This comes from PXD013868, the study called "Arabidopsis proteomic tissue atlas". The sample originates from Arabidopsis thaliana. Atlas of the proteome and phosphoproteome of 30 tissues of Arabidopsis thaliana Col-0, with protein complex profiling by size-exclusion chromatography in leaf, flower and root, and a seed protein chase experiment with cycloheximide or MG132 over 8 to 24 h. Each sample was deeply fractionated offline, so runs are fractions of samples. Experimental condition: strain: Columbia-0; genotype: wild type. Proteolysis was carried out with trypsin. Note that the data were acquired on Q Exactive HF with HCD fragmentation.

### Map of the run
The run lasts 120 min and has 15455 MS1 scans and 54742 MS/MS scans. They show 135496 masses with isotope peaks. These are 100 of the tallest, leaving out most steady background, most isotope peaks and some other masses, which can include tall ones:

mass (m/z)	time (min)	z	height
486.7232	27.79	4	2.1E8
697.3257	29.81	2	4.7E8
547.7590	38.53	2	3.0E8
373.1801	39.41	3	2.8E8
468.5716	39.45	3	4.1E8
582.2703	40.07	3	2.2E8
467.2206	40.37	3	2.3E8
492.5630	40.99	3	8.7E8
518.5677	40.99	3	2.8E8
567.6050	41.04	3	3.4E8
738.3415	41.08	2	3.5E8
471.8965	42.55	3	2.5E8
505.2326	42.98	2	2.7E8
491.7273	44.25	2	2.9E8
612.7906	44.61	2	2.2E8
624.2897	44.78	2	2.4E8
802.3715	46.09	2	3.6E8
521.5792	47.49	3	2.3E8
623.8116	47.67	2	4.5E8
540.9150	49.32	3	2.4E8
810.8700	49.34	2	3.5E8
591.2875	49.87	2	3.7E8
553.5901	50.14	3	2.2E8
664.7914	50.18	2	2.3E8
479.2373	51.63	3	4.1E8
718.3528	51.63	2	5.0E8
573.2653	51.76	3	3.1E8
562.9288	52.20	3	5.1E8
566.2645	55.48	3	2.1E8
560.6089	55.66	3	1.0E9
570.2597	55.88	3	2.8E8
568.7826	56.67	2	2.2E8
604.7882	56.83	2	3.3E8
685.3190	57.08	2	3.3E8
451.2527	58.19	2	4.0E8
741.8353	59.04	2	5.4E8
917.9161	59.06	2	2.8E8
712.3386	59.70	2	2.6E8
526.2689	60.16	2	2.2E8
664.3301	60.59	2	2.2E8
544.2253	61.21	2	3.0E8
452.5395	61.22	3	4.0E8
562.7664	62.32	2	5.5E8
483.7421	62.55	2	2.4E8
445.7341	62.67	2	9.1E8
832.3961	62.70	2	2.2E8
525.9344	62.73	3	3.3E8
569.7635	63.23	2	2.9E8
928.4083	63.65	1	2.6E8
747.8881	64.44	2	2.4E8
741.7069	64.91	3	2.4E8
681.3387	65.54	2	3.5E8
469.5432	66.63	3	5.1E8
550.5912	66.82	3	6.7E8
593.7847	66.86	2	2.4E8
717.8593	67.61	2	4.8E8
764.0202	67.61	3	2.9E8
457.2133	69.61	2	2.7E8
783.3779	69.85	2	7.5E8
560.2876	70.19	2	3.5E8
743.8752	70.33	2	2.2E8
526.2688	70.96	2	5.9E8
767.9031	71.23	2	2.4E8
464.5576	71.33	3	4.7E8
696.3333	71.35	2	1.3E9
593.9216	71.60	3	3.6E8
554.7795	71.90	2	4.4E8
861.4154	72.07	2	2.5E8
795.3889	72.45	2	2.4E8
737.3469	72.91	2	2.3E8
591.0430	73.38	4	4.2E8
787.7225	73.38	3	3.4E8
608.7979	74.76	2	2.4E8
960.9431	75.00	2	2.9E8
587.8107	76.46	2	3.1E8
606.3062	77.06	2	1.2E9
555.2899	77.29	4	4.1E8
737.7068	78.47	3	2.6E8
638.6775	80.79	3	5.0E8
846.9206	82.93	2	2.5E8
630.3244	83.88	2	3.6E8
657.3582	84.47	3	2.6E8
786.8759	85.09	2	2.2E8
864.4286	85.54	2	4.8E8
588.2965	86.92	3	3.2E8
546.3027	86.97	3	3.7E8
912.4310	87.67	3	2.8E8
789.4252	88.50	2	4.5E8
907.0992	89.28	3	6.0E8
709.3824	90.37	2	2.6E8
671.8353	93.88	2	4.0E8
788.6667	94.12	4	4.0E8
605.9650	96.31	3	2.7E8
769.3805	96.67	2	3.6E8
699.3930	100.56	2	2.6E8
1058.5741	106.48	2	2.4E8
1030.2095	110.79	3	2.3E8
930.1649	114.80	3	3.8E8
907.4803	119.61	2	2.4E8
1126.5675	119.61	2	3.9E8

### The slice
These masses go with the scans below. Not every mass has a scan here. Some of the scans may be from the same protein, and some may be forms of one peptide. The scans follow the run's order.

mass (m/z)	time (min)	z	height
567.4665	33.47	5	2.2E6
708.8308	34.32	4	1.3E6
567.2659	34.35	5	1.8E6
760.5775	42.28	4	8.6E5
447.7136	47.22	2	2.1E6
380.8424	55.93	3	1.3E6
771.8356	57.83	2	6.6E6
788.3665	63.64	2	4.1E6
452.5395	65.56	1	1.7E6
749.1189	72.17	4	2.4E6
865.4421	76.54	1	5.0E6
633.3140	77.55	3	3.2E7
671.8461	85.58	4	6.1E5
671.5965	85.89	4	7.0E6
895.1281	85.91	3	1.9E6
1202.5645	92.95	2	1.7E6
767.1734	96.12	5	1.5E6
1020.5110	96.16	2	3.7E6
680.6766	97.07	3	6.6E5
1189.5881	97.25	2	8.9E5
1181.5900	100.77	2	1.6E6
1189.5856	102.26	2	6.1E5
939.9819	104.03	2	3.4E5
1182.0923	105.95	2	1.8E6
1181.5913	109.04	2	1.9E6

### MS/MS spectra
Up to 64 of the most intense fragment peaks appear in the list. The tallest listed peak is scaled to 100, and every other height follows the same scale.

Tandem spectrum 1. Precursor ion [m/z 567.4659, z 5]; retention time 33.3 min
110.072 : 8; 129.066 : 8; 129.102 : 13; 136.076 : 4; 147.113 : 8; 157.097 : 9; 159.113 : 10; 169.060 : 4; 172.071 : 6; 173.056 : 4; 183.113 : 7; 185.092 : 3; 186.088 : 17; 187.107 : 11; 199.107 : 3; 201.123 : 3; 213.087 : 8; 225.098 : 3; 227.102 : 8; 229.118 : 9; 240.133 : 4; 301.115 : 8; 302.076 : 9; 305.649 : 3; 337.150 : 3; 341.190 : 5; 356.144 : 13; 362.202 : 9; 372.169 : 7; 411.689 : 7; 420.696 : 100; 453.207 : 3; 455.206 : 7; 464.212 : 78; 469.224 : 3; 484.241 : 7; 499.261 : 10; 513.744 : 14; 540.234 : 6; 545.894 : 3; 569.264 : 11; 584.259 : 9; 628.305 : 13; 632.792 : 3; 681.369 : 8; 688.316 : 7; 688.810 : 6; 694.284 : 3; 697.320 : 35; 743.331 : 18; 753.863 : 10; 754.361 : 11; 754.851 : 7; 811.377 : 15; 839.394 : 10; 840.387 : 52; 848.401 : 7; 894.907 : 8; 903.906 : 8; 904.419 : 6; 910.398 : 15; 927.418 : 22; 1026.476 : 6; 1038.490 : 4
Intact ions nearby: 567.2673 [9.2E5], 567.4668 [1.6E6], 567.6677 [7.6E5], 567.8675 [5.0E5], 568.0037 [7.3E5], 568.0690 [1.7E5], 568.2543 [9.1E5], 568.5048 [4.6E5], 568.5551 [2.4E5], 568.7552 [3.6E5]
Peaks accounted for: {"147.113": "y1", "362.202": "y4", "499.261": "y5", "628.305": "y6", "743.331": "y7", "372.169": "y7++", "840.387": "y8", "420.696": "y8++", "927.418": "y9", "464.212": "y9++", "1026.476": "y10", "513.744": "y10++", "229.118": "b2", "453.207": "b4", "540.234": "b5", "910.398": "b8", "1038.490": "b9", "632.792": "b11++", "697.320": "b12++", "753.863": "b13++", "811.377": "b14++", "903.906": "b16++", "129.102": "y1-H2O", "305.649": "y6-H2O++", "411.689": "y8-H2O++", "455.206": "y9-H2O++", "569.264": "y11-NH3++", "688.316": "b12-H2O++", "688.810": "b12-NH3++", "894.907": "b16-H2O++", "201.123": "a2", "129.066": "int GA", "157.097": "int SP-CO", "159.113": "int VS-CO", "173.056": "int N(deam)G", "185.092": "int SP", "186.088": "int GQ", "187.107": "int VS", "199.107": "int PE-CO", "213.087": "int PD", "225.098": "int SH", "227.102": "int PE", "301.115": "int N(deam)GQ", "356.144": "int PEE", "484.241": "int KPEE", "584.259": "int PEELN(deam)", "110.072": "Imm-H", "754.361": "b13++ M+1"}
Match: LDSHSQNQKPEELN(deam)GQVSPDEHSGAK isolated at M+1
Chance of being right: 0.85
Lower-ranked matches: LDSHSQNQKPEELNGQ(deam)VSPDEHSGAK isolated at M+1, probability 0.05
Protein: DUF7725 domain-containing protein (Q9FJC2)

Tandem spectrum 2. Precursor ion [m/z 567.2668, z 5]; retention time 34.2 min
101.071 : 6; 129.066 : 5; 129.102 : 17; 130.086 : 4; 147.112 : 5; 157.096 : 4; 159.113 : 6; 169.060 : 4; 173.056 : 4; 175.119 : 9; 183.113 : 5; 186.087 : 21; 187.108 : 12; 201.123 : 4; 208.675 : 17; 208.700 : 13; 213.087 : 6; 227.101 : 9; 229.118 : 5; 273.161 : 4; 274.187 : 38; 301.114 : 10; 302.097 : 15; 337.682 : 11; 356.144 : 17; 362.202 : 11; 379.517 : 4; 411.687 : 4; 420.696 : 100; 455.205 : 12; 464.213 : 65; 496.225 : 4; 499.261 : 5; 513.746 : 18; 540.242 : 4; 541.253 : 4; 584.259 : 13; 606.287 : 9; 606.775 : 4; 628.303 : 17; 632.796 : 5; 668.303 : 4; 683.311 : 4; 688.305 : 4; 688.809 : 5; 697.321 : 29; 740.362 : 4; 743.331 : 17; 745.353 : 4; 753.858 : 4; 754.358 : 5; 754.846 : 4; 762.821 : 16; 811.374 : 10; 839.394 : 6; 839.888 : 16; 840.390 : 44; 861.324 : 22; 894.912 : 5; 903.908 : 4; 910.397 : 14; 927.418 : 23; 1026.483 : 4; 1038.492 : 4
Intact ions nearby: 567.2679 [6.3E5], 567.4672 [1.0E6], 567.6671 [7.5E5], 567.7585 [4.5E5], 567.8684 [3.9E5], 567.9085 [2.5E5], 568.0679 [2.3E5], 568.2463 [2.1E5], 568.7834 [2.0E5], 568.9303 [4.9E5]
Peaks accounted for: {"147.112": "y1", "362.202": "y4", "499.261": "y5", "628.303": "y6", "743.331": "y7", "840.390": "y8", "420.696": "y8++", "927.418": "y9", "464.213": "y9++", "1026.483": "y10", "513.746": "y10++", "606.287": "y12++", "229.118": "b2", "540.242": "b5", "668.303": "b6", "910.397": "b8", "1038.492": "b9", "632.796": "b11++", "697.321": "b12++", "753.858": "b13++", "811.374": "b14++", "541.253": "b14+++", "839.888": "b15++", "903.908": "b16++", "129.102": "y1-H2O", "130.086": "y1-NH3", "411.687": "y8-H2O++", "455.205": "y9-H2O++", "688.305": "b12-H2O++", "688.809": "b12-NH3++", "745.353": "b13-NH3++", "894.912": "b16-H2O++", "201.123": "a2", "129.066": "int GA", "159.113": "int VS-CO", "173.056": "int N(deam)G", "186.087": "int GQ", "187.108": "int VS", "213.087": "int PD", "227.101": "int PE", "301.114": "int N(deam)GQ", "356.144": "int PEE", "584.259": "int PEELN(deam)", "101.071": "Imm-Q", "754.358": "b13++ M+1"}
Match: LDSHSQNQKPEELN(deam)GQVSPDEHSGAK
Chance of being right: 0.90
Protein: DUF7725 domain-containing protein (Q9FJC2)

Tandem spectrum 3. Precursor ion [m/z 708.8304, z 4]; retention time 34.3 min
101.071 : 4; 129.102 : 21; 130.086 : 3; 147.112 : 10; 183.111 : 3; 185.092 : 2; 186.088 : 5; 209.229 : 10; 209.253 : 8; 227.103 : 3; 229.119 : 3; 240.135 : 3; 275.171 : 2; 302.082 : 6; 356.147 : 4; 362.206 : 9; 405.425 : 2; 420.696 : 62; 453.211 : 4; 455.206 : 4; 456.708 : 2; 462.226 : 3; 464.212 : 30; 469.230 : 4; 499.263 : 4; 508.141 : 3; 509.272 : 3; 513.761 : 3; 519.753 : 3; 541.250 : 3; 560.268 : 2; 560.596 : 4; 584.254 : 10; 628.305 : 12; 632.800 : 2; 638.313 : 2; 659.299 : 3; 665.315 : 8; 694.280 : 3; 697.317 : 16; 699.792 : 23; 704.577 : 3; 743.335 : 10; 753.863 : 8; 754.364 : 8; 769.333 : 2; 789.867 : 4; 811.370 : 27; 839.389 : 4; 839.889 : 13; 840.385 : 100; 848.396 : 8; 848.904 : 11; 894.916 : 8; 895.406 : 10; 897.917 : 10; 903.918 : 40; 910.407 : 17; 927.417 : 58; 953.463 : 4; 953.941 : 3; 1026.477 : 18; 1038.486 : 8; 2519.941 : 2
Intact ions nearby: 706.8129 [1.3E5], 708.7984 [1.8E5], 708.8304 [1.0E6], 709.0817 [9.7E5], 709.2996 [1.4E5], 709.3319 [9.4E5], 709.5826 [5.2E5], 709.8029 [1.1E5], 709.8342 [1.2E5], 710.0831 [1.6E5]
Same neutral mass as scan 2, in a different charge state and at about the same time. The peaks in common include that scan's y5, y6, y7, y8, y8++, y9, y9++ and y10.
Peaks accounted for: {"147.112": "y1", "275.171": "y3", "362.206": "y4", "499.263": "y5", "628.305": "y6", "743.335": "y7", "840.385": "y8", "420.696": "y8++", "927.417": "y9", "464.212": "y9++", "1026.477": "y10", "897.917": "y17++", "229.119": "b2", "453.211": "b4", "910.407": "b8", "1038.486": "b9", "519.753": "b9++", "632.800": "b11++", "697.317": "b12++", "753.863": "b13++", "811.370": "b14++", "541.250": "b14+++", "839.889": "b15++", "560.268": "b15+++", "903.918": "b16++", "953.463": "b17++", "129.102": "y1-H2O", "130.086": "y1-NH3", "455.206": "y9-H2O++", "894.916": "b16-H2O++", "895.406": "b16-NH3++", "704.577": "precursor-NH3++++", "185.092": "int SP", "186.088": "int GQ", "227.103": "int PE", "356.147": "int PEE", "469.230": "int PEEL", "584.254": "int PEELN(deam)", "101.071": "Imm-Q", "754.364": "b13++ M+1"}
Match: LDSHSQNQKPEELN(deam)GQVSPDEHSGAK
Chance of being right: 0.95
Protein: DUF7725 domain-containing protein (Q9FJC2)

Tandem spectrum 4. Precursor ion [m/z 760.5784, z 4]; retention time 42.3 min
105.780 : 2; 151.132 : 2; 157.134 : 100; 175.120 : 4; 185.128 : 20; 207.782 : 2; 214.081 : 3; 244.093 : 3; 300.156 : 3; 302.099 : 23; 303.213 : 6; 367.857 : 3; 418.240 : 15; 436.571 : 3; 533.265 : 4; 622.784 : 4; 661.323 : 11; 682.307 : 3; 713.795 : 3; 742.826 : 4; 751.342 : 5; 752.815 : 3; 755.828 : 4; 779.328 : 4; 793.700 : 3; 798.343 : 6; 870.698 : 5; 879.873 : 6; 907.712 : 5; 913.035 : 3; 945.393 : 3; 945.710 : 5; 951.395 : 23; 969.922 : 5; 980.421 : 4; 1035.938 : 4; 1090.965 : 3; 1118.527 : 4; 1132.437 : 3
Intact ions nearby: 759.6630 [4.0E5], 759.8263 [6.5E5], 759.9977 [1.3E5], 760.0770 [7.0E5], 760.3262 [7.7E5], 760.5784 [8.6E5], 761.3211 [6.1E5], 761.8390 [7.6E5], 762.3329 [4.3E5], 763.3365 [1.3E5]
Peaks accounted for: none
Match: no reliable match

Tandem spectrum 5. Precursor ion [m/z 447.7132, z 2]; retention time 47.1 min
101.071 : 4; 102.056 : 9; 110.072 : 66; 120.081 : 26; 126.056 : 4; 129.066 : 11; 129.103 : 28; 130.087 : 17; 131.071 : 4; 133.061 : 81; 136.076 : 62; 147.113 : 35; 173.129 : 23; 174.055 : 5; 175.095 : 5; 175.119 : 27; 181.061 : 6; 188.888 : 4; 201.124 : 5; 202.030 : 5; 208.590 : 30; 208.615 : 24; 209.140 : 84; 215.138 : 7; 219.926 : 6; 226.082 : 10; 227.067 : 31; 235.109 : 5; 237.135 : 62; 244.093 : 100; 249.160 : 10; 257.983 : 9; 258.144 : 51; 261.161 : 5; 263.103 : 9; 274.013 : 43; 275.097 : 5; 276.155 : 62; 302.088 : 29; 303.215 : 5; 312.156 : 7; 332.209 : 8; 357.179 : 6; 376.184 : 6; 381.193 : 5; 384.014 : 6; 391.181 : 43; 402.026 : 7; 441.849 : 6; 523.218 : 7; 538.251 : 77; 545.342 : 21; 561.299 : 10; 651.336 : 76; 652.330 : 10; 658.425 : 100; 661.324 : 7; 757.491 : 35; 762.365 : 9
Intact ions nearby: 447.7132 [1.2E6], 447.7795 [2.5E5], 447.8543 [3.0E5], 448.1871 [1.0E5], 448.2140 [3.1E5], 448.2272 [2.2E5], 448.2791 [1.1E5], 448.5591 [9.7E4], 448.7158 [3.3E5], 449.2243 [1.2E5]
Peaks accounted for: {"147.113": "y1", "276.155": "y2", "391.181": "y3", "538.251": "y4", "651.336": "y5", "244.093": "b2", "357.179": "b3", "129.103": "y1-H2O", "130.087": "y1-NH3", "258.144": "y2-H2O", "762.365": "y6-NH3", "381.193": "y6-H2O++", "226.082": "b2-H2O", "227.067": "b2-NH3", "376.184": "int LFD", "101.071": "Imm-Q", "102.056": "Imm-E", "120.081": "Imm-F"}
Match: DQLFDEK
Chance of being right: 0.99
Protein: Heavy metal transport/detoxification superfamily protein (At4g16380, A0A1P8B9B2)

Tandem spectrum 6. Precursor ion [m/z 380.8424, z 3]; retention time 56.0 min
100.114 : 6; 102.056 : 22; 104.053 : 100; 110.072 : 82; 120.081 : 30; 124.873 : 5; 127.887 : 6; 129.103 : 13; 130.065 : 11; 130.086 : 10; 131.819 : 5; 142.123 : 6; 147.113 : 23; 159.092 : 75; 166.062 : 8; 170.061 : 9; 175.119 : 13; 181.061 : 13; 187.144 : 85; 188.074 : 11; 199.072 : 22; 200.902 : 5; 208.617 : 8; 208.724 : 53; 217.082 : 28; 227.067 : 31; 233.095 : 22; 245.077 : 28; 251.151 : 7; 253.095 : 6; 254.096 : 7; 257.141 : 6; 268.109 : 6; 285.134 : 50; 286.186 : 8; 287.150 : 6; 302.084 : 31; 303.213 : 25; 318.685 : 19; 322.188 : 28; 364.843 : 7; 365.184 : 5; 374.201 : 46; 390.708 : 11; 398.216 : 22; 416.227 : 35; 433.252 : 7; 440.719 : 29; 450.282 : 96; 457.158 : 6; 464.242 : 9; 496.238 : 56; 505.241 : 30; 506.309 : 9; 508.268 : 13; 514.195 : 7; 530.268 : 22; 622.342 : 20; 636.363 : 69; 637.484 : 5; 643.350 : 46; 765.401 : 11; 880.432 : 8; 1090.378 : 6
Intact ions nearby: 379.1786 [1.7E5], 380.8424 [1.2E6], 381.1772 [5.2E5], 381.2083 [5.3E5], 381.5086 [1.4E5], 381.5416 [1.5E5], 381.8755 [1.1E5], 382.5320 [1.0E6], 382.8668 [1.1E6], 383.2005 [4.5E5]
Peaks accounted for: {"147.113": "y1", "303.213": "y2", "450.282": "y3", "636.363": "y4", "318.685": "y4++", "765.401": "y5", "880.432": "y6", "440.719": "y6++", "505.241": "y7++", "129.103": "y1-H2O", "130.086": "y1-NH3", "286.186": "y2-NH3", "433.252": "y3-NH3", "374.201": "y5-H2O++", "496.238": "y7-H2O++", "233.095": "a2", "217.082": "int ED-CO", "227.067": "int ED-H2O", "245.077": "int ED", "102.056": "Imm-E", "104.053": "Imm-M", "120.081": "Imm-F", "159.092": "Imm-W"}
Match: MEDEWFRK
Chance of being right: 0.99
Protein: Eukaryotic translation initiation factor isoform 4G-2 (EIF(ISO)4G2, O82233)

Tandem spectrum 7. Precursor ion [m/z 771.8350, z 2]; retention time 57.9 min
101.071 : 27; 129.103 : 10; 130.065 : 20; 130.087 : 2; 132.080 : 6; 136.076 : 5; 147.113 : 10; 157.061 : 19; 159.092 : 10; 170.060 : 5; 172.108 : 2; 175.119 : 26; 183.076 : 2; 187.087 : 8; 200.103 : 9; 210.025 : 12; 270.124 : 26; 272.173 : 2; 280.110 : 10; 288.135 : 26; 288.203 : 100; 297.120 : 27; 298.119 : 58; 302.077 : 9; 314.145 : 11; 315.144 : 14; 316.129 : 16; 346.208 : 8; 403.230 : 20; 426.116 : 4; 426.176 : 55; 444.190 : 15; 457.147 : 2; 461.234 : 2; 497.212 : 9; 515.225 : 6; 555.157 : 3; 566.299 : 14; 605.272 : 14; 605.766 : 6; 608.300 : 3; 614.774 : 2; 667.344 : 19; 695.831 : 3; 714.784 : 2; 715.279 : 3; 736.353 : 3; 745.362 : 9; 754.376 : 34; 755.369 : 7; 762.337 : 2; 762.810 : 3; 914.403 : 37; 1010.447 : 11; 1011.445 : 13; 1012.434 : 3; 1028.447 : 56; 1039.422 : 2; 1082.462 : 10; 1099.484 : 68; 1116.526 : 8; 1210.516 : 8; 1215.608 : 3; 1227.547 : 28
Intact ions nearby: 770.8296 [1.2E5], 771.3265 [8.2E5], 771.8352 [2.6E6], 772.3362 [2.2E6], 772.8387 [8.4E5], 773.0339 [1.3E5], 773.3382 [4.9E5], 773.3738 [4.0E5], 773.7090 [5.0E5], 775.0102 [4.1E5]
Peaks accounted for: {"175.119": "y1", "288.203": "y2", "403.230": "y3", "566.299": "y4", "667.344": "y5", "754.376": "y6", "914.403": "y7", "1028.447": "y8", "1099.484": "y9", "1227.547": "y10", "316.129": "b2", "444.190": "b3", "515.225": "b4", "1082.462": "y9-NH3", "1210.516": "y10-NH3", "605.272": "y10-H2O++", "605.766": "y10-NH3++", "298.119": "b2-H2O", "426.176": "b3-H2O", "497.212": "b4-H2O", "288.135": "a2", "172.108": "int QA-CO", "200.103": "int QA", "314.145": "int QAN", "315.144": "int WQ", "101.071": "Imm-Q", "136.076": "Imm-Y", "159.092": "Imm-W"}
Match: EWQANC(cam)STYDIR
Chance of being right: 0.99
Protein: hypothetical protein (AT9943_LOCUS4276, A0A7G2E5K6)

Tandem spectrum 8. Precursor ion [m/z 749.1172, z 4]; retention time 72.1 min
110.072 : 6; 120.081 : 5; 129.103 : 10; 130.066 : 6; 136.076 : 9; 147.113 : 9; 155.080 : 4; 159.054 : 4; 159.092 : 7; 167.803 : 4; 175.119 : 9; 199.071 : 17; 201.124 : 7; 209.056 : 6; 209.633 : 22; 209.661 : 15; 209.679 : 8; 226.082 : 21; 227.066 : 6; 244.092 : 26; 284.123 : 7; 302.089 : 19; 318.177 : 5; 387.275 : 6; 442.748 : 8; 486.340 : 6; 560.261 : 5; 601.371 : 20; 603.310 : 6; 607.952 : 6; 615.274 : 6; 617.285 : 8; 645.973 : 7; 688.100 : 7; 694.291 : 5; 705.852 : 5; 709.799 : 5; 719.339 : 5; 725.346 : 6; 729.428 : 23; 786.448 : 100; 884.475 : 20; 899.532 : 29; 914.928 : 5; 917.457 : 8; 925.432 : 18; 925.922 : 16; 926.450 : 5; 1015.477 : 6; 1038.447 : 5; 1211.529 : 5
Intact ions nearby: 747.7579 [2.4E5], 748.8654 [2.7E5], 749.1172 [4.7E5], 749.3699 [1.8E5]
Peaks accounted for: {"175.119": "y1", "387.275": "y3", "486.340": "y4", "601.371": "y5", "729.428": "y7", "786.448": "y8", "899.532": "y9", "244.092": "b2", "226.082": "b2-H2O", "227.066": "b2-NH3", "1038.447": "b18-NH3++", "110.072": "Imm-H"}
Match: ENPPESC(cam)QEHEDIKQSALIGGADVVLR isolated at M+2
Chance of being right: 0.85
Protein: RING/U-box superfamily protein (At3g48070, F4JCT1)

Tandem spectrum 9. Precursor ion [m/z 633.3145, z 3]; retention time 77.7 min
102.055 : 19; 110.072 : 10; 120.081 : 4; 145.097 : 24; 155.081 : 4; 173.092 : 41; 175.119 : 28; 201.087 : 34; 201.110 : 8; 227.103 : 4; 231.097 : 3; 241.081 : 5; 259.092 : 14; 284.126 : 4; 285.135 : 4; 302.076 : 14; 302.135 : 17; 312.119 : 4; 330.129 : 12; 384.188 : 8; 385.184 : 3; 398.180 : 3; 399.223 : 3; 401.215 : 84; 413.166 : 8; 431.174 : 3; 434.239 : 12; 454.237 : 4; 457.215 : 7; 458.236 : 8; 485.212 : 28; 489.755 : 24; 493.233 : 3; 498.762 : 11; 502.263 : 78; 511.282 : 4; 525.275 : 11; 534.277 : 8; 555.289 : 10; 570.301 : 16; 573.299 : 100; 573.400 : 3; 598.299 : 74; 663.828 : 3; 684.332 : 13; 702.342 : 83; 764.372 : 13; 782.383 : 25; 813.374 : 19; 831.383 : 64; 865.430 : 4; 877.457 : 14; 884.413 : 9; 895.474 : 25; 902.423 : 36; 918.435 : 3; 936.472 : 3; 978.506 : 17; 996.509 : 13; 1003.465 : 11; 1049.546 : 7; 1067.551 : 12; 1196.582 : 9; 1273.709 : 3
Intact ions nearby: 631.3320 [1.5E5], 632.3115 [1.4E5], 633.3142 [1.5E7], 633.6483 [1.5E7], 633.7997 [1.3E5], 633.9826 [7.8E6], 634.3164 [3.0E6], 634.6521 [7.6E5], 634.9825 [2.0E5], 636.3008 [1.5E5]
Peaks accounted for: {"175.119": "y1", "401.215": "y3", "201.110": "y3++", "502.263": "y4", "573.299": "y5", "702.342": "y6", "831.383": "y7", "902.423": "y8", "1003.465": "y9", "201.087": "b2", "485.212": "b4", "598.299": "b5", "782.383": "b7", "895.474": "b8", "996.509": "b9", "498.762": "b9++", "1067.551": "b10", "534.277": "b10++", "1196.582": "b11", "384.188": "y3-NH3", "555.289": "y5-H2O", "684.332": "y6-H2O", "813.374": "y7-H2O", "884.413": "y8-H2O", "493.233": "y9-H2O++", "764.372": "b7-H2O", "877.457": "b8-H2O", "978.506": "b9-H2O", "489.755": "b9-H2O++", "1049.546": "b10-H2O", "525.275": "b10-H2O++", "173.092": "a2", "570.301": "a5", "227.103": "int PE", "231.097": "int EE-CO", "241.081": "int EE-H2O", "259.092": "int EE", "284.126": "int TAE-H2O", "285.135": "int FH", "302.135": "int TAE", "312.119": "int AEE-H2O", "330.129": "int AEE", "399.223": "int PSIT", "102.055": "Imm-E", "110.072": "Imm-H", "120.081": "Imm-F"}
Match: AEFHLPSITAEEATPER
Chance of being right: 0.99
Protein: hypothetical protein (AT9943_LOCUS4276, A0A7G2E5K6)

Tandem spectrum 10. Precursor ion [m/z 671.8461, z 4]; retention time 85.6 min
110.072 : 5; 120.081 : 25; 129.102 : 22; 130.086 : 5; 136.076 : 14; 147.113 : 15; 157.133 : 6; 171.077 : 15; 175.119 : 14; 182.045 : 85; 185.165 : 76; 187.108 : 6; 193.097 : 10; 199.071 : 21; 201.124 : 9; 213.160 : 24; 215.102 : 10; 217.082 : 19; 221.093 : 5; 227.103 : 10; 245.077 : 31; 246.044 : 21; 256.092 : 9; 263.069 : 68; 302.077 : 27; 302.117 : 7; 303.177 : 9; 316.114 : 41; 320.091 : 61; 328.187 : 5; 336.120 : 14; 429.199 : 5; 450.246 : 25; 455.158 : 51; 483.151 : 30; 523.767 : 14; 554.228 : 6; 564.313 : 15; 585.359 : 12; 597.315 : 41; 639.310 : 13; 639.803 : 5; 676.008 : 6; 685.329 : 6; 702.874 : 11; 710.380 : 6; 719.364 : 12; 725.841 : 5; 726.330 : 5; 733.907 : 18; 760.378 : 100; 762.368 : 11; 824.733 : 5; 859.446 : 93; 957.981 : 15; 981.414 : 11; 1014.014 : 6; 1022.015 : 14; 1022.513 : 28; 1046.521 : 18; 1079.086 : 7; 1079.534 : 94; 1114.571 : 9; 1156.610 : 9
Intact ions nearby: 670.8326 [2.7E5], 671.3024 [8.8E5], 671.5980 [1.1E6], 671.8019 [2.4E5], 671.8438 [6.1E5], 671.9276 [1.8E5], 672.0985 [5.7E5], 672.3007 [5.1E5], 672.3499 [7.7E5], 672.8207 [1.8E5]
Peaks accounted for: {"147.113": "y1", "585.359": "y5", "1156.610": "y10", "957.981": "y16++", "1022.015": "y17++", "719.364": "y18+++", "213.160": "b2", "328.187": "b3", "129.102": "y1-H2O", "130.086": "y1-NH3", "185.165": "a2", "110.072": "Imm-H", "136.076": "Imm-Y", "1022.513": "y17++ M+1"}
Match: LVDEALQC(cam)VEELKSPSYHPELVK isolated at M+1
Chance of being right: 0.85
Protein: Eukaryotic translation initiation factor isoform 4G-2 (EIF(ISO)4G2, O82233)

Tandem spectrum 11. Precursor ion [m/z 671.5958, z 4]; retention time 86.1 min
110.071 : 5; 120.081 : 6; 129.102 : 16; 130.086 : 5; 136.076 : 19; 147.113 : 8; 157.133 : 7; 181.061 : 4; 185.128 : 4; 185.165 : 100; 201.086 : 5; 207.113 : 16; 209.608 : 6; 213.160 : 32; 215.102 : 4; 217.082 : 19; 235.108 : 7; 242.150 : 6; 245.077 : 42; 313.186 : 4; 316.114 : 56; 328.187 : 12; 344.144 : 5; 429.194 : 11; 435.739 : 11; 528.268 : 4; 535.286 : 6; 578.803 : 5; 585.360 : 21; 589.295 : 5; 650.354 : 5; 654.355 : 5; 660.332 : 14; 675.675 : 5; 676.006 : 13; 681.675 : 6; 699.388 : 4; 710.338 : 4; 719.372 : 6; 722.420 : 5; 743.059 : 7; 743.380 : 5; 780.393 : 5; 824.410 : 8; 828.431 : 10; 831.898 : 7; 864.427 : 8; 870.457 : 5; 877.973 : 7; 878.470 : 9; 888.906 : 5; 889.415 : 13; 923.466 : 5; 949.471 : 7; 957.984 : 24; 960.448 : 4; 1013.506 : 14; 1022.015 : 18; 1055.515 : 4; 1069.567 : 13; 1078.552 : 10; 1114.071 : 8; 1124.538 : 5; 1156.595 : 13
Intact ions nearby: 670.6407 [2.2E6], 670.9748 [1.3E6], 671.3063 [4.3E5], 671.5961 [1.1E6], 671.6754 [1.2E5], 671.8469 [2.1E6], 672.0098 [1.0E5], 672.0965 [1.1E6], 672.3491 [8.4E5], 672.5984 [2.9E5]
Peaks accounted for: {"147.113": "y1", "585.360": "y5", "722.420": "y6", "1069.567": "y9", "535.286": "y9++", "1156.595": "y10", "578.803": "y10++", "699.388": "y12++", "828.431": "y14++", "877.973": "y15++", "957.984": "y16++", "1022.015": "y17++", "681.675": "y17+++", "1078.552": "y18++", "719.372": "y18+++", "1114.071": "y19++", "743.059": "y19+++", "824.410": "y21+++", "213.160": "b2", "328.187": "b3", "528.268": "b5", "129.102": "y1-H2O", "130.086": "y1-NH3", "949.471": "y16-NH3++", "1013.506": "y17-NH3++", "185.165": "a2", "157.133": "int AL-CO", "185.128": "int AL", "201.086": "int EA", "215.102": "int VD", "217.082": "int DE-CO", "242.150": "int LQ", "245.077": "int DE", "313.186": "int ALQ", "316.114": "int DEA", "344.144": "int VDE", "429.194": "int DEAL", "110.071": "Imm-H", "136.076": "Imm-Y", "878.470": "y15++ M+1"}
Match: LVDEALQC(cam)VEELKSPSYHPELVK
Chance of being right: 0.99
Protein: Eukaryotic translation initiation factor isoform 4G-2 (EIF(ISO)4G2, O82233)

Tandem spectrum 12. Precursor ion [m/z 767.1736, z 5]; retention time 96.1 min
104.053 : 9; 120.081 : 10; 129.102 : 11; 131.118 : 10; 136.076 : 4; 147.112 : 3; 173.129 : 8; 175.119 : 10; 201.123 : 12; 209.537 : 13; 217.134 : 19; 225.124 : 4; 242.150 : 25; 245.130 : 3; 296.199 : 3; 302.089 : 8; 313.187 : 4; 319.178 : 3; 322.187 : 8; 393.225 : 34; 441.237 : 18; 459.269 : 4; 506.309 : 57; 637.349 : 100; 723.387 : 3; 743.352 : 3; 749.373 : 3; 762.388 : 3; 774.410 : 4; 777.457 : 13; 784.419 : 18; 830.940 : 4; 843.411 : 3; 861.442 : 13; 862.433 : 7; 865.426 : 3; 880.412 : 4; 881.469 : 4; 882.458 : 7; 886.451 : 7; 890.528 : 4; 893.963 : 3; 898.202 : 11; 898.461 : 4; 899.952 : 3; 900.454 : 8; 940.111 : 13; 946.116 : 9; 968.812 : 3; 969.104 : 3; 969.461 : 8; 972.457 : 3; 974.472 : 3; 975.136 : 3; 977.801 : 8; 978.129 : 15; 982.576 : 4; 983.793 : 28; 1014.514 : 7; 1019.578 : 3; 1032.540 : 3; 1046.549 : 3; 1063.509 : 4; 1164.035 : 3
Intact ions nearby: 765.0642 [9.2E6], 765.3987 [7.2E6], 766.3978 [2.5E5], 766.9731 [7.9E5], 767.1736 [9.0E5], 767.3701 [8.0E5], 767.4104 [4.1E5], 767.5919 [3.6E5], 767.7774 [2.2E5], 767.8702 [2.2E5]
Peaks accounted for: {"175.119": "y1", "322.187": "y2", "393.225": "y3", "506.309": "y4", "637.349": "y5", "319.178": "y5++", "784.419": "y6", "881.469": "y7", "441.237": "y7++", "830.940": "y15++", "201.123": "b2", "983.793": "b27+++", "886.451": "y16-NH3++", "296.199": "b3-H2O", "173.129": "a2", "217.134": "int PF-CO", "245.130": "int PF", "104.053": "Imm-M", "120.081": "Imm-F"}
Match: VTLTMKEEDDGKFDETTTQGVVHTATNPFMLAFR isolated at M+2
Chance of being right: 0.80
Lower-ranked matches: VTLTMKEEDDGKFDETTTQ(deam)GVVHTATNPFMLAFR isolated at M+1, probability 0.10
The extra dalton could be deamidation or an isotope peak.
Protein: Polyprotein of EF-Ts, chloroplastic (PETs, Q9SZD6)

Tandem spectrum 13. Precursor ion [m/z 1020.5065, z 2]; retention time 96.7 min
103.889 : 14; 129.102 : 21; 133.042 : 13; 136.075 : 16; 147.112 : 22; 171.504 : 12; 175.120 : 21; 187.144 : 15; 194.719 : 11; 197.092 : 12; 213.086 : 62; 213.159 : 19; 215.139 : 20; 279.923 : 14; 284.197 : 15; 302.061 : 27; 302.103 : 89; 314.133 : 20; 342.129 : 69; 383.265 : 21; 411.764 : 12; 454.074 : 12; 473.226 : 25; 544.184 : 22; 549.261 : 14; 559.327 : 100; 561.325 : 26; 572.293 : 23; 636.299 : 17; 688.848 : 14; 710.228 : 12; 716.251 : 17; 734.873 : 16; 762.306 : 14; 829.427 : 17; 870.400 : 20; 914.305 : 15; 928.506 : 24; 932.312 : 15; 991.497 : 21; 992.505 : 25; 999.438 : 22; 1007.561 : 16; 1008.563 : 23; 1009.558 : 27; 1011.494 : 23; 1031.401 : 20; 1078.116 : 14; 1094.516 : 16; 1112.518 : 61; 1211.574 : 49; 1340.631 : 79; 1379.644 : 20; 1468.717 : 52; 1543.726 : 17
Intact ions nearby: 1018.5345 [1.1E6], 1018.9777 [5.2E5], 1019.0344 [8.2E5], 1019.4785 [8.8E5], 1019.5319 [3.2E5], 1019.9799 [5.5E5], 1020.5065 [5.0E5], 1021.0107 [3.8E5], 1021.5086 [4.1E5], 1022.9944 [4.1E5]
Peaks accounted for: {"175.120": "y1", "549.261": "y5", "636.299": "y6", "870.400": "y8", "999.438": "y9", "1112.518": "y10", "1211.574": "y11", "1340.631": "y12", "1468.717": "y13", "734.873": "y13++", "215.139": "b2", "473.226": "b4", "572.293": "b5", "829.427": "b7", "928.506": "b8", "1094.516": "y10-H2O", "187.144": "a2", "1011.494": "precursor-H2O++", "136.075": "Imm-Y"}
Match: TLEEVKEVLEYASGSETR
Chance of being right: 0.99
Protein: Nicotinate-nucleotide pyrophosphorylase [carboxylating], chloroplastic (QPT, Q9ZU32)

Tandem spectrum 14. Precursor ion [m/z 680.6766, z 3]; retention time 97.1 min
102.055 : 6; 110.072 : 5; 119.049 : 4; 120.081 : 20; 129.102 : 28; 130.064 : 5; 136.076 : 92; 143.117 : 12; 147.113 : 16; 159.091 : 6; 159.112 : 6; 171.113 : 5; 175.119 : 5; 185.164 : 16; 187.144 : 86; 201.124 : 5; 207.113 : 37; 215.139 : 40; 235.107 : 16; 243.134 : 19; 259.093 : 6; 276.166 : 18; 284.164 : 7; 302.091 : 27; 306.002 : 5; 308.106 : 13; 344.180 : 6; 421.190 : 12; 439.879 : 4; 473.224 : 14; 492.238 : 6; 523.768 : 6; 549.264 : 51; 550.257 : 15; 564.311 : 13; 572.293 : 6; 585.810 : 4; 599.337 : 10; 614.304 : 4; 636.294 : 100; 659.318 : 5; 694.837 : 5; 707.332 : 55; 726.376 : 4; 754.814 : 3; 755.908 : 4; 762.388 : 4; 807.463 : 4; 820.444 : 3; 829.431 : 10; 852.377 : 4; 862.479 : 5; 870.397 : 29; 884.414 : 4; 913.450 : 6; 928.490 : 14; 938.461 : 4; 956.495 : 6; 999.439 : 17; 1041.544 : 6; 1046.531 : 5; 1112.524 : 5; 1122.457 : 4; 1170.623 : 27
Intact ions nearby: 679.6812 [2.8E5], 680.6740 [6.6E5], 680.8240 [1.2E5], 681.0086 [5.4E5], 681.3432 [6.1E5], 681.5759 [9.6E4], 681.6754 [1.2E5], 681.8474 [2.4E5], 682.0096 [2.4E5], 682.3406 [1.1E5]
Same neutral mass as scan 13, in a different charge state and at about the same time. Recurring here: that scan's b7, b8, y1, y5, y6, y8, y9 and y10.
Peaks accounted for: {"175.119": "y1", "276.166": "y2", "492.238": "y4", "549.264": "y5", "636.294": "y6", "707.332": "y7", "870.397": "y8", "999.439": "y9", "1112.524": "y10", "913.450": "y16++", "215.139": "b2", "344.180": "b3", "473.224": "b4", "572.293": "b5", "829.431": "b7", "928.490": "b8", "1170.623": "b10", "585.810": "b10++", "852.377": "y8-H2O", "187.144": "a2", "207.113": "int YA-CO", "235.107": "int YA", "243.134": "int LE", "259.093": "int EE", "102.055": "Imm-E", "136.076": "Imm-Y"}
Match: TLEEVKEVLEYASGSETR
Chance of being right: 0.99
Protein: Nicotinate-nucleotide pyrophosphorylase [carboxylating], chloroplastic (QPT, Q9ZU32)

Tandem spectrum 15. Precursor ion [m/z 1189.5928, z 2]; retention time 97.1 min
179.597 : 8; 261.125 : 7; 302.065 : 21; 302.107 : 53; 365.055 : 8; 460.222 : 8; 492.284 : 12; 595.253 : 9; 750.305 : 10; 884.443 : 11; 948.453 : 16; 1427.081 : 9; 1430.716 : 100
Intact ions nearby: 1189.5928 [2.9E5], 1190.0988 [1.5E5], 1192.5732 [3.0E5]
Peaks accounted for: {"492.284": "y4", "1430.716": "y13", "261.125": "b2", "750.305": "b6", "948.453": "b8", "460.222": "int NM(ox)VV"}
Match: IM(ox)LDNM(ox)VVPLENGDVDVTMLK
Chance of being right: 0.60
Protein: Nicotinate-nucleotide pyrophosphorylase [carboxylating], chloroplastic (QPT, Q9ZU32), if the peptide is right

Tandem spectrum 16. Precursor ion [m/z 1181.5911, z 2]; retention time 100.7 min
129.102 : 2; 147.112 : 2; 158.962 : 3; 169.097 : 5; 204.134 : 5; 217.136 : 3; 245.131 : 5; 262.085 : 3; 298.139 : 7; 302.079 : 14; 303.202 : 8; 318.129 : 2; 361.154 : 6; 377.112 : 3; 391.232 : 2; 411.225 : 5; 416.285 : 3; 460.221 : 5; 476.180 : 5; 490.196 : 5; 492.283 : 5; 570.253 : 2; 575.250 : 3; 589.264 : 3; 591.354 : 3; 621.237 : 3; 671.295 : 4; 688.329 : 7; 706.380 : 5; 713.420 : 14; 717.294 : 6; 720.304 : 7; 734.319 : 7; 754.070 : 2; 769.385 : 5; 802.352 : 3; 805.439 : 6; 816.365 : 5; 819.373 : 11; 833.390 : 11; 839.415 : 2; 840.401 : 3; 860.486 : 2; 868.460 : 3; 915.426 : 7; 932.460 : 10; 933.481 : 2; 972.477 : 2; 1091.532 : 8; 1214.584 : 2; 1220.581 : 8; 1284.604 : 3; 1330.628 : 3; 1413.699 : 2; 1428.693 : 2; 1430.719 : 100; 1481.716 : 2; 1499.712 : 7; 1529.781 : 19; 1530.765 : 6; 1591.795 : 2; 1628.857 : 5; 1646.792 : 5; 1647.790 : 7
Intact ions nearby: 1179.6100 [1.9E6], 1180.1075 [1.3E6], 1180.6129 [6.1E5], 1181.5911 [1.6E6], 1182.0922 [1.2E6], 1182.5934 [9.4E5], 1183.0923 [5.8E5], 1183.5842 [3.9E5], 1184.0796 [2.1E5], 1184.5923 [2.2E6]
Peaks accounted for: {"147.112": "y1", "391.232": "y3", "492.283": "y4", "591.354": "y5", "706.380": "y6", "805.439": "y7", "1091.532": "y10", "1220.581": "y11", "1430.719": "y13", "1529.781": "y14", "1628.857": "y15", "245.131": "b2", "734.319": "b6", "833.390": "b7", "932.460": "b8", "129.102": "y1-H2O", "1413.699": "y13-NH3", "570.253": "b5-NH3", "717.294": "b6-NH3", "769.385": "b7-CH4SO", "816.365": "b7-NH3", "868.460": "b8-CH4SO", "915.426": "b8-NH3", "217.136": "a2", "262.085": "int NM(ox)", "361.154": "int NM(ox)V", "377.112": "int DNM(ox)", "460.221": "int NM(ox)VV", "476.180": "int DNM(ox)V", "490.196": "int LDNM(ox)"}
Match: IMLDNM(ox)VVPLENGDVDVTMLK
Chance of being right: 0.99
Protein: Nicotinate-nucleotide pyrophosphorylase [carboxylating], chloroplastic (QPT, Q9ZU32)

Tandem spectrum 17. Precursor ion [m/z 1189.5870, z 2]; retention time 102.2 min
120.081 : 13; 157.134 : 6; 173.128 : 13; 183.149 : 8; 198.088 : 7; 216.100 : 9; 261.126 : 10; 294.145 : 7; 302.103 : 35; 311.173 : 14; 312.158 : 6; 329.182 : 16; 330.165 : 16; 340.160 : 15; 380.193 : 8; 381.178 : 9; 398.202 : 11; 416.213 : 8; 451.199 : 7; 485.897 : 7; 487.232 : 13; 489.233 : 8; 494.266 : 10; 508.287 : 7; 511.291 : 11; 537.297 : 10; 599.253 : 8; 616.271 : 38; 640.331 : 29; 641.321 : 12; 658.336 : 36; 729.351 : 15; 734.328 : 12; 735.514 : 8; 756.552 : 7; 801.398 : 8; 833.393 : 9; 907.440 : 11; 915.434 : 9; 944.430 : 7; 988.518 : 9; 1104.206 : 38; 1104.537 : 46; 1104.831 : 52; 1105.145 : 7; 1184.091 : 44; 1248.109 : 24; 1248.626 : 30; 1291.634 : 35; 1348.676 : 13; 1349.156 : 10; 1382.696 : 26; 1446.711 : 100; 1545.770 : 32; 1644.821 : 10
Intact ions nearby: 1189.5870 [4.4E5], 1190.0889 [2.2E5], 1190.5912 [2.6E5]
Relative to scan 16, this peptide measures about 15.99 Da heavier. Recurring here: that scan's b6 and b7. Shifted by that mass: scan 16's b2 to 261.126, y4 to 508.287, y13 to 1446.711, y14 to 1545.770, y15 to 1644.821.
Peaks accounted for: {"508.287": "y4", "1446.711": "y13", "1545.770": "y14", "1644.821": "y15", "261.126": "b2", "489.233": "b4", "734.328": "b6", "833.393": "b7", "915.434": "b8-NH3"}
Match: IM(ox)LDNMVVPLENGDVDVTM(ox)LK
Chance of being right: 0.85
Lower-ranked matches: IMLDNM(ox)VVPLENGDVDVTM(ox)LK, probability 0.05
The doubt is over which residue is modified.
Protein: Nicotinate-nucleotide pyrophosphorylase [carboxylating], chloroplastic (QPT, Q9ZU32)

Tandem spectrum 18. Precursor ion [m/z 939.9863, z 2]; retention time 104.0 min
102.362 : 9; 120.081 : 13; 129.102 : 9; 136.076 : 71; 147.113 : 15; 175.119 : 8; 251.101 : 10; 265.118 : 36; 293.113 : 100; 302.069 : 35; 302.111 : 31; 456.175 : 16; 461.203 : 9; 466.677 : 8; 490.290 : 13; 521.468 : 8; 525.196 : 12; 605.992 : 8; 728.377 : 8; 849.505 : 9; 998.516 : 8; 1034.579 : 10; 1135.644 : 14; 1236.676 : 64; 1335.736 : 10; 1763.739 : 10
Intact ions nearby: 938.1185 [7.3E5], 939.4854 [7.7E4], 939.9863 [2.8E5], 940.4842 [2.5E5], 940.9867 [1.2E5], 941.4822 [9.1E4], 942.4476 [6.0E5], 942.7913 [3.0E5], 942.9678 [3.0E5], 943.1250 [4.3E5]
Peaks accounted for: none
Match: not identified

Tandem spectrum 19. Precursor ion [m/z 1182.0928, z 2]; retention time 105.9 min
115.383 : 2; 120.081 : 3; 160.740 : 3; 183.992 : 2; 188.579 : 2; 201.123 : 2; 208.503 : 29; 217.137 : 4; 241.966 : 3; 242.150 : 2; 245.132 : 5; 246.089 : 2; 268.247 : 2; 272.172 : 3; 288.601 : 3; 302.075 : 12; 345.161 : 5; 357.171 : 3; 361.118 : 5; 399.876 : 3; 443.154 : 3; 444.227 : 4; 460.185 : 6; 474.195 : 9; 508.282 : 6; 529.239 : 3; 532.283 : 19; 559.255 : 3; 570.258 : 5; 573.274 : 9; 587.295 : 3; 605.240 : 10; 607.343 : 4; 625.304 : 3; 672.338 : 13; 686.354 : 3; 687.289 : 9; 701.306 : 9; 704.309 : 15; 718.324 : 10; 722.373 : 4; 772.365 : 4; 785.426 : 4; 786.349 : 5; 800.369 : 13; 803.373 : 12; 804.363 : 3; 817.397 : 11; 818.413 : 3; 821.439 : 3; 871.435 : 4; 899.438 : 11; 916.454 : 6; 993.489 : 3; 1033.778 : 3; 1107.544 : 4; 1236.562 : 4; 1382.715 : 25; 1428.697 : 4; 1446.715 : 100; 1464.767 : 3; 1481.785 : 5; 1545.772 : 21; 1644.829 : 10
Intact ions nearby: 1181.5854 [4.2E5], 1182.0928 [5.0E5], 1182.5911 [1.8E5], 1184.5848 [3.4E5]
Peaks accounted for: {"508.282": "y4", "607.343": "y5", "722.373": "y6", "821.439": "y7", "993.489": "y9", "1107.544": "y10", "1236.562": "y11", "1446.715": "y13", "1545.772": "y14", "1644.829": "y15", "245.132": "b2", "587.295": "b5", "718.324": "b6", "817.397": "b7", "916.454": "b8", "1382.715": "y13-CH4SO", "1428.697": "y13-H2O", "1481.785": "y14-CH4SO", "570.258": "b5-NH3", "701.306": "b6-NH3", "800.369": "b7-NH3", "899.438": "b8-NH3", "217.137": "a2", "201.123": "int VT", "246.089": "int NM", "345.161": "int NMV", "361.118": "int DNM", "444.227": "int NMVV", "460.185": "int DNMV"}
Match: IMLDNMVVPLENGDVDVTM(ox)LK isolated at M+1
Chance of being right: 0.99
Protein: Nicotinate-nucleotide pyrophosphorylase [carboxylating], chloroplastic (QPT, Q9ZU32)

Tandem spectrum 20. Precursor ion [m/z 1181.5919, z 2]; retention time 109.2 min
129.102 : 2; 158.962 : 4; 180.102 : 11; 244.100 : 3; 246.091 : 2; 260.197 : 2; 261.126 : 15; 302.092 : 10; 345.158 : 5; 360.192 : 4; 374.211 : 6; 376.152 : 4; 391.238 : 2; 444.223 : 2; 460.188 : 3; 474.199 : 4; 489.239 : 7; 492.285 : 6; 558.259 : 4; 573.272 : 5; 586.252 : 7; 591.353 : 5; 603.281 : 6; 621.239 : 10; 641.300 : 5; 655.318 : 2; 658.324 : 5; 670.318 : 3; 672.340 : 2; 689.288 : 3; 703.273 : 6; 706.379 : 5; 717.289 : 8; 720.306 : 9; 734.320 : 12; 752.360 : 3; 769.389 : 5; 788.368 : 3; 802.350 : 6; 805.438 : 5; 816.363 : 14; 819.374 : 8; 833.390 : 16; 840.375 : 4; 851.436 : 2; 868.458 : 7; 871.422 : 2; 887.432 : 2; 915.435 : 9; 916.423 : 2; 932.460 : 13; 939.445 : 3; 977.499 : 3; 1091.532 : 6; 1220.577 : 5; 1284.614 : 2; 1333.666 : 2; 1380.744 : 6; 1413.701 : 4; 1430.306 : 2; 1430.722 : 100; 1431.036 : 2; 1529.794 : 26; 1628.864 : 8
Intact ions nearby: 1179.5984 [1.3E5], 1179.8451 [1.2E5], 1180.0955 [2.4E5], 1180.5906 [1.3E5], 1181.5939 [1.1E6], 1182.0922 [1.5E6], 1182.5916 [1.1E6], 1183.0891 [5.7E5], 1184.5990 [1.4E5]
The same precursor as scan 16, but 8 min later. A modification may sit on another residue here, which would move the fragments between the two sites. The peaks in common include that scan's y4, y5, y6, y10, y11, y13, y14 and y15.
Peaks accounted for: {"260.197": "y2", "391.238": "y3", "492.285": "y4", "591.353": "y5", "706.379": "y6", "977.499": "y9", "1091.532": "y10", "1220.577": "y11", "1333.666": "y12", "1430.722": "y13", "1529.794": "y14", "1628.864": "y15", "261.126": "b2", "374.211": "b3", "489.239": "b4", "603.281": "b5", "734.320": "b6", "833.390": "b7", "932.460": "b8", "129.102": "y1-H2O", "1413.701": "y13-NH3", "586.252": "b5-NH3", "670.318": "b6-CH4SO", "717.289": "b6-NH3", "769.389": "b7-CH4SO", "816.363": "b7-NH3", "868.458": "b8-CH4SO", "915.435": "b8-NH3", "246.091": "int NM", "345.158": "int NMV", "376.152": "int M(ox)LD", "460.188": "int DNMV", "474.199": "int LDNM"}
Match: IM(ox)LDNMVVPLENGDVDVTMLK
Chance of being right: 0.99
Protein: Nicotinate-nucleotide pyrophosphorylase [carboxylating], chloroplastic (QPT, Q9ZU32)

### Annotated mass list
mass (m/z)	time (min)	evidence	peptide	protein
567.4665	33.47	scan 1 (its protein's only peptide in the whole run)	LDSHSQNQKPEELN(deam)GQVSPDEHSGAK isolated at M+1	DUF7725 domain-containing protein (Q9FJC2) (rests on one peptide)
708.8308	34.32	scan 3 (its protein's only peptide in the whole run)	LDSHSQNQKPEELN(deam)GQVSPDEHSGAK	DUF7725 domain-containing protein (Q9FJC2) (rests on one peptide)
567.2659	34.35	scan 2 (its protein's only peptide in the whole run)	LDSHSQNQKPEELN(deam)GQVSPDEHSGAK	DUF7725 domain-containing protein (Q9FJC2) (rests on one peptide)
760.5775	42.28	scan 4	no label	-
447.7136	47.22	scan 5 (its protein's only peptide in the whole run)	DQLFDEK	Heavy metal transport/detoxification superfamily protein (A0A1P8B9B2) (rests on one peptide)
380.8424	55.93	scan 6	MEDEWFRK	EIF(ISO)4G2
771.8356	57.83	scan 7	EWQANC(cam)STYDIR	hypothetical protein (A0A7G2E5K6)
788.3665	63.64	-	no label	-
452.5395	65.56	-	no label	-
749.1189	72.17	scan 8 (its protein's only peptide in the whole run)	ENPPESC(cam)QEHEDIKQSALIGGADVVLR isolated at M+2	RING/U-box superfamily protein (F4JCT1) (rests on one peptide)
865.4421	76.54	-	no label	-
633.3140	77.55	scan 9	AEFHLPSITAEEATPER	hypothetical protein (A0A7G2E5K6)
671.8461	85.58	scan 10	LVDEALQC(cam)VEELKSPSYHPELVK isolated at M+1	EIF(ISO)4G2
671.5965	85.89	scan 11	LVDEALQC(cam)VEELKSPSYHPELVK	EIF(ISO)4G2
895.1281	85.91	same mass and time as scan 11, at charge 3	LVDEALQC(cam)VEELKSPSYHPELVK	EIF(ISO)4G2
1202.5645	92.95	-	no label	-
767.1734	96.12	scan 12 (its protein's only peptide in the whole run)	VTLTMKEEDDGKFDETTTQGVVHTATNPFMLAFR isolated at M+2 (uncertain)	PETs (rests on one peptide)
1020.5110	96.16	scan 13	TLEEVKEVLEYASGSETR	QPT
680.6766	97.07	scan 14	TLEEVKEVLEYASGSETR	QPT
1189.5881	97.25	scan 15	IM(ox)LDNM(ox)VVPLENGDVDVTMLK (uncertain)	QPT, if the peptide is right
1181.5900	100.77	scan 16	IMLDNM(ox)VVPLENGDVDVTMLK	QPT
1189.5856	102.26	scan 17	IM(ox)LDNMVVPLENGDVDVTM(ox)LK (site uncertain)	QPT
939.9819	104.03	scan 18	no label	-
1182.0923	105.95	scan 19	IMLDNMVVPLENGDVDVTM(ox)LK isolated at M+1	QPT
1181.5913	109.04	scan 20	IM(ox)LDNMVVPLENGDVDVTMLK	QPT

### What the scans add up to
- Scans 6, 10 and 11: 2 peptides of Eukaryotic translation initiation factor isoform 4G-2 (EIF(ISO)4G2, O82233). These scans cover residues 599-621 and 706-713 of its 747 residues.
- Scans 7 and 9: 2 peptides of hypothetical protein (AT9943_LOCUS4276, A0A7G2E5K6). These scans cover residues 301-317 and 685-696 of its 852 residues.
- Scans 13, 14, 16, 17, 19 and 20: 2 peptides of Nicotinate-nucleotide pyrophosphorylase [carboxylating], chloroplastic (QPT, Q9ZU32). These scans cover residues 240-257 and 261-281 of its 348 residues. Scan 15 may belong here too.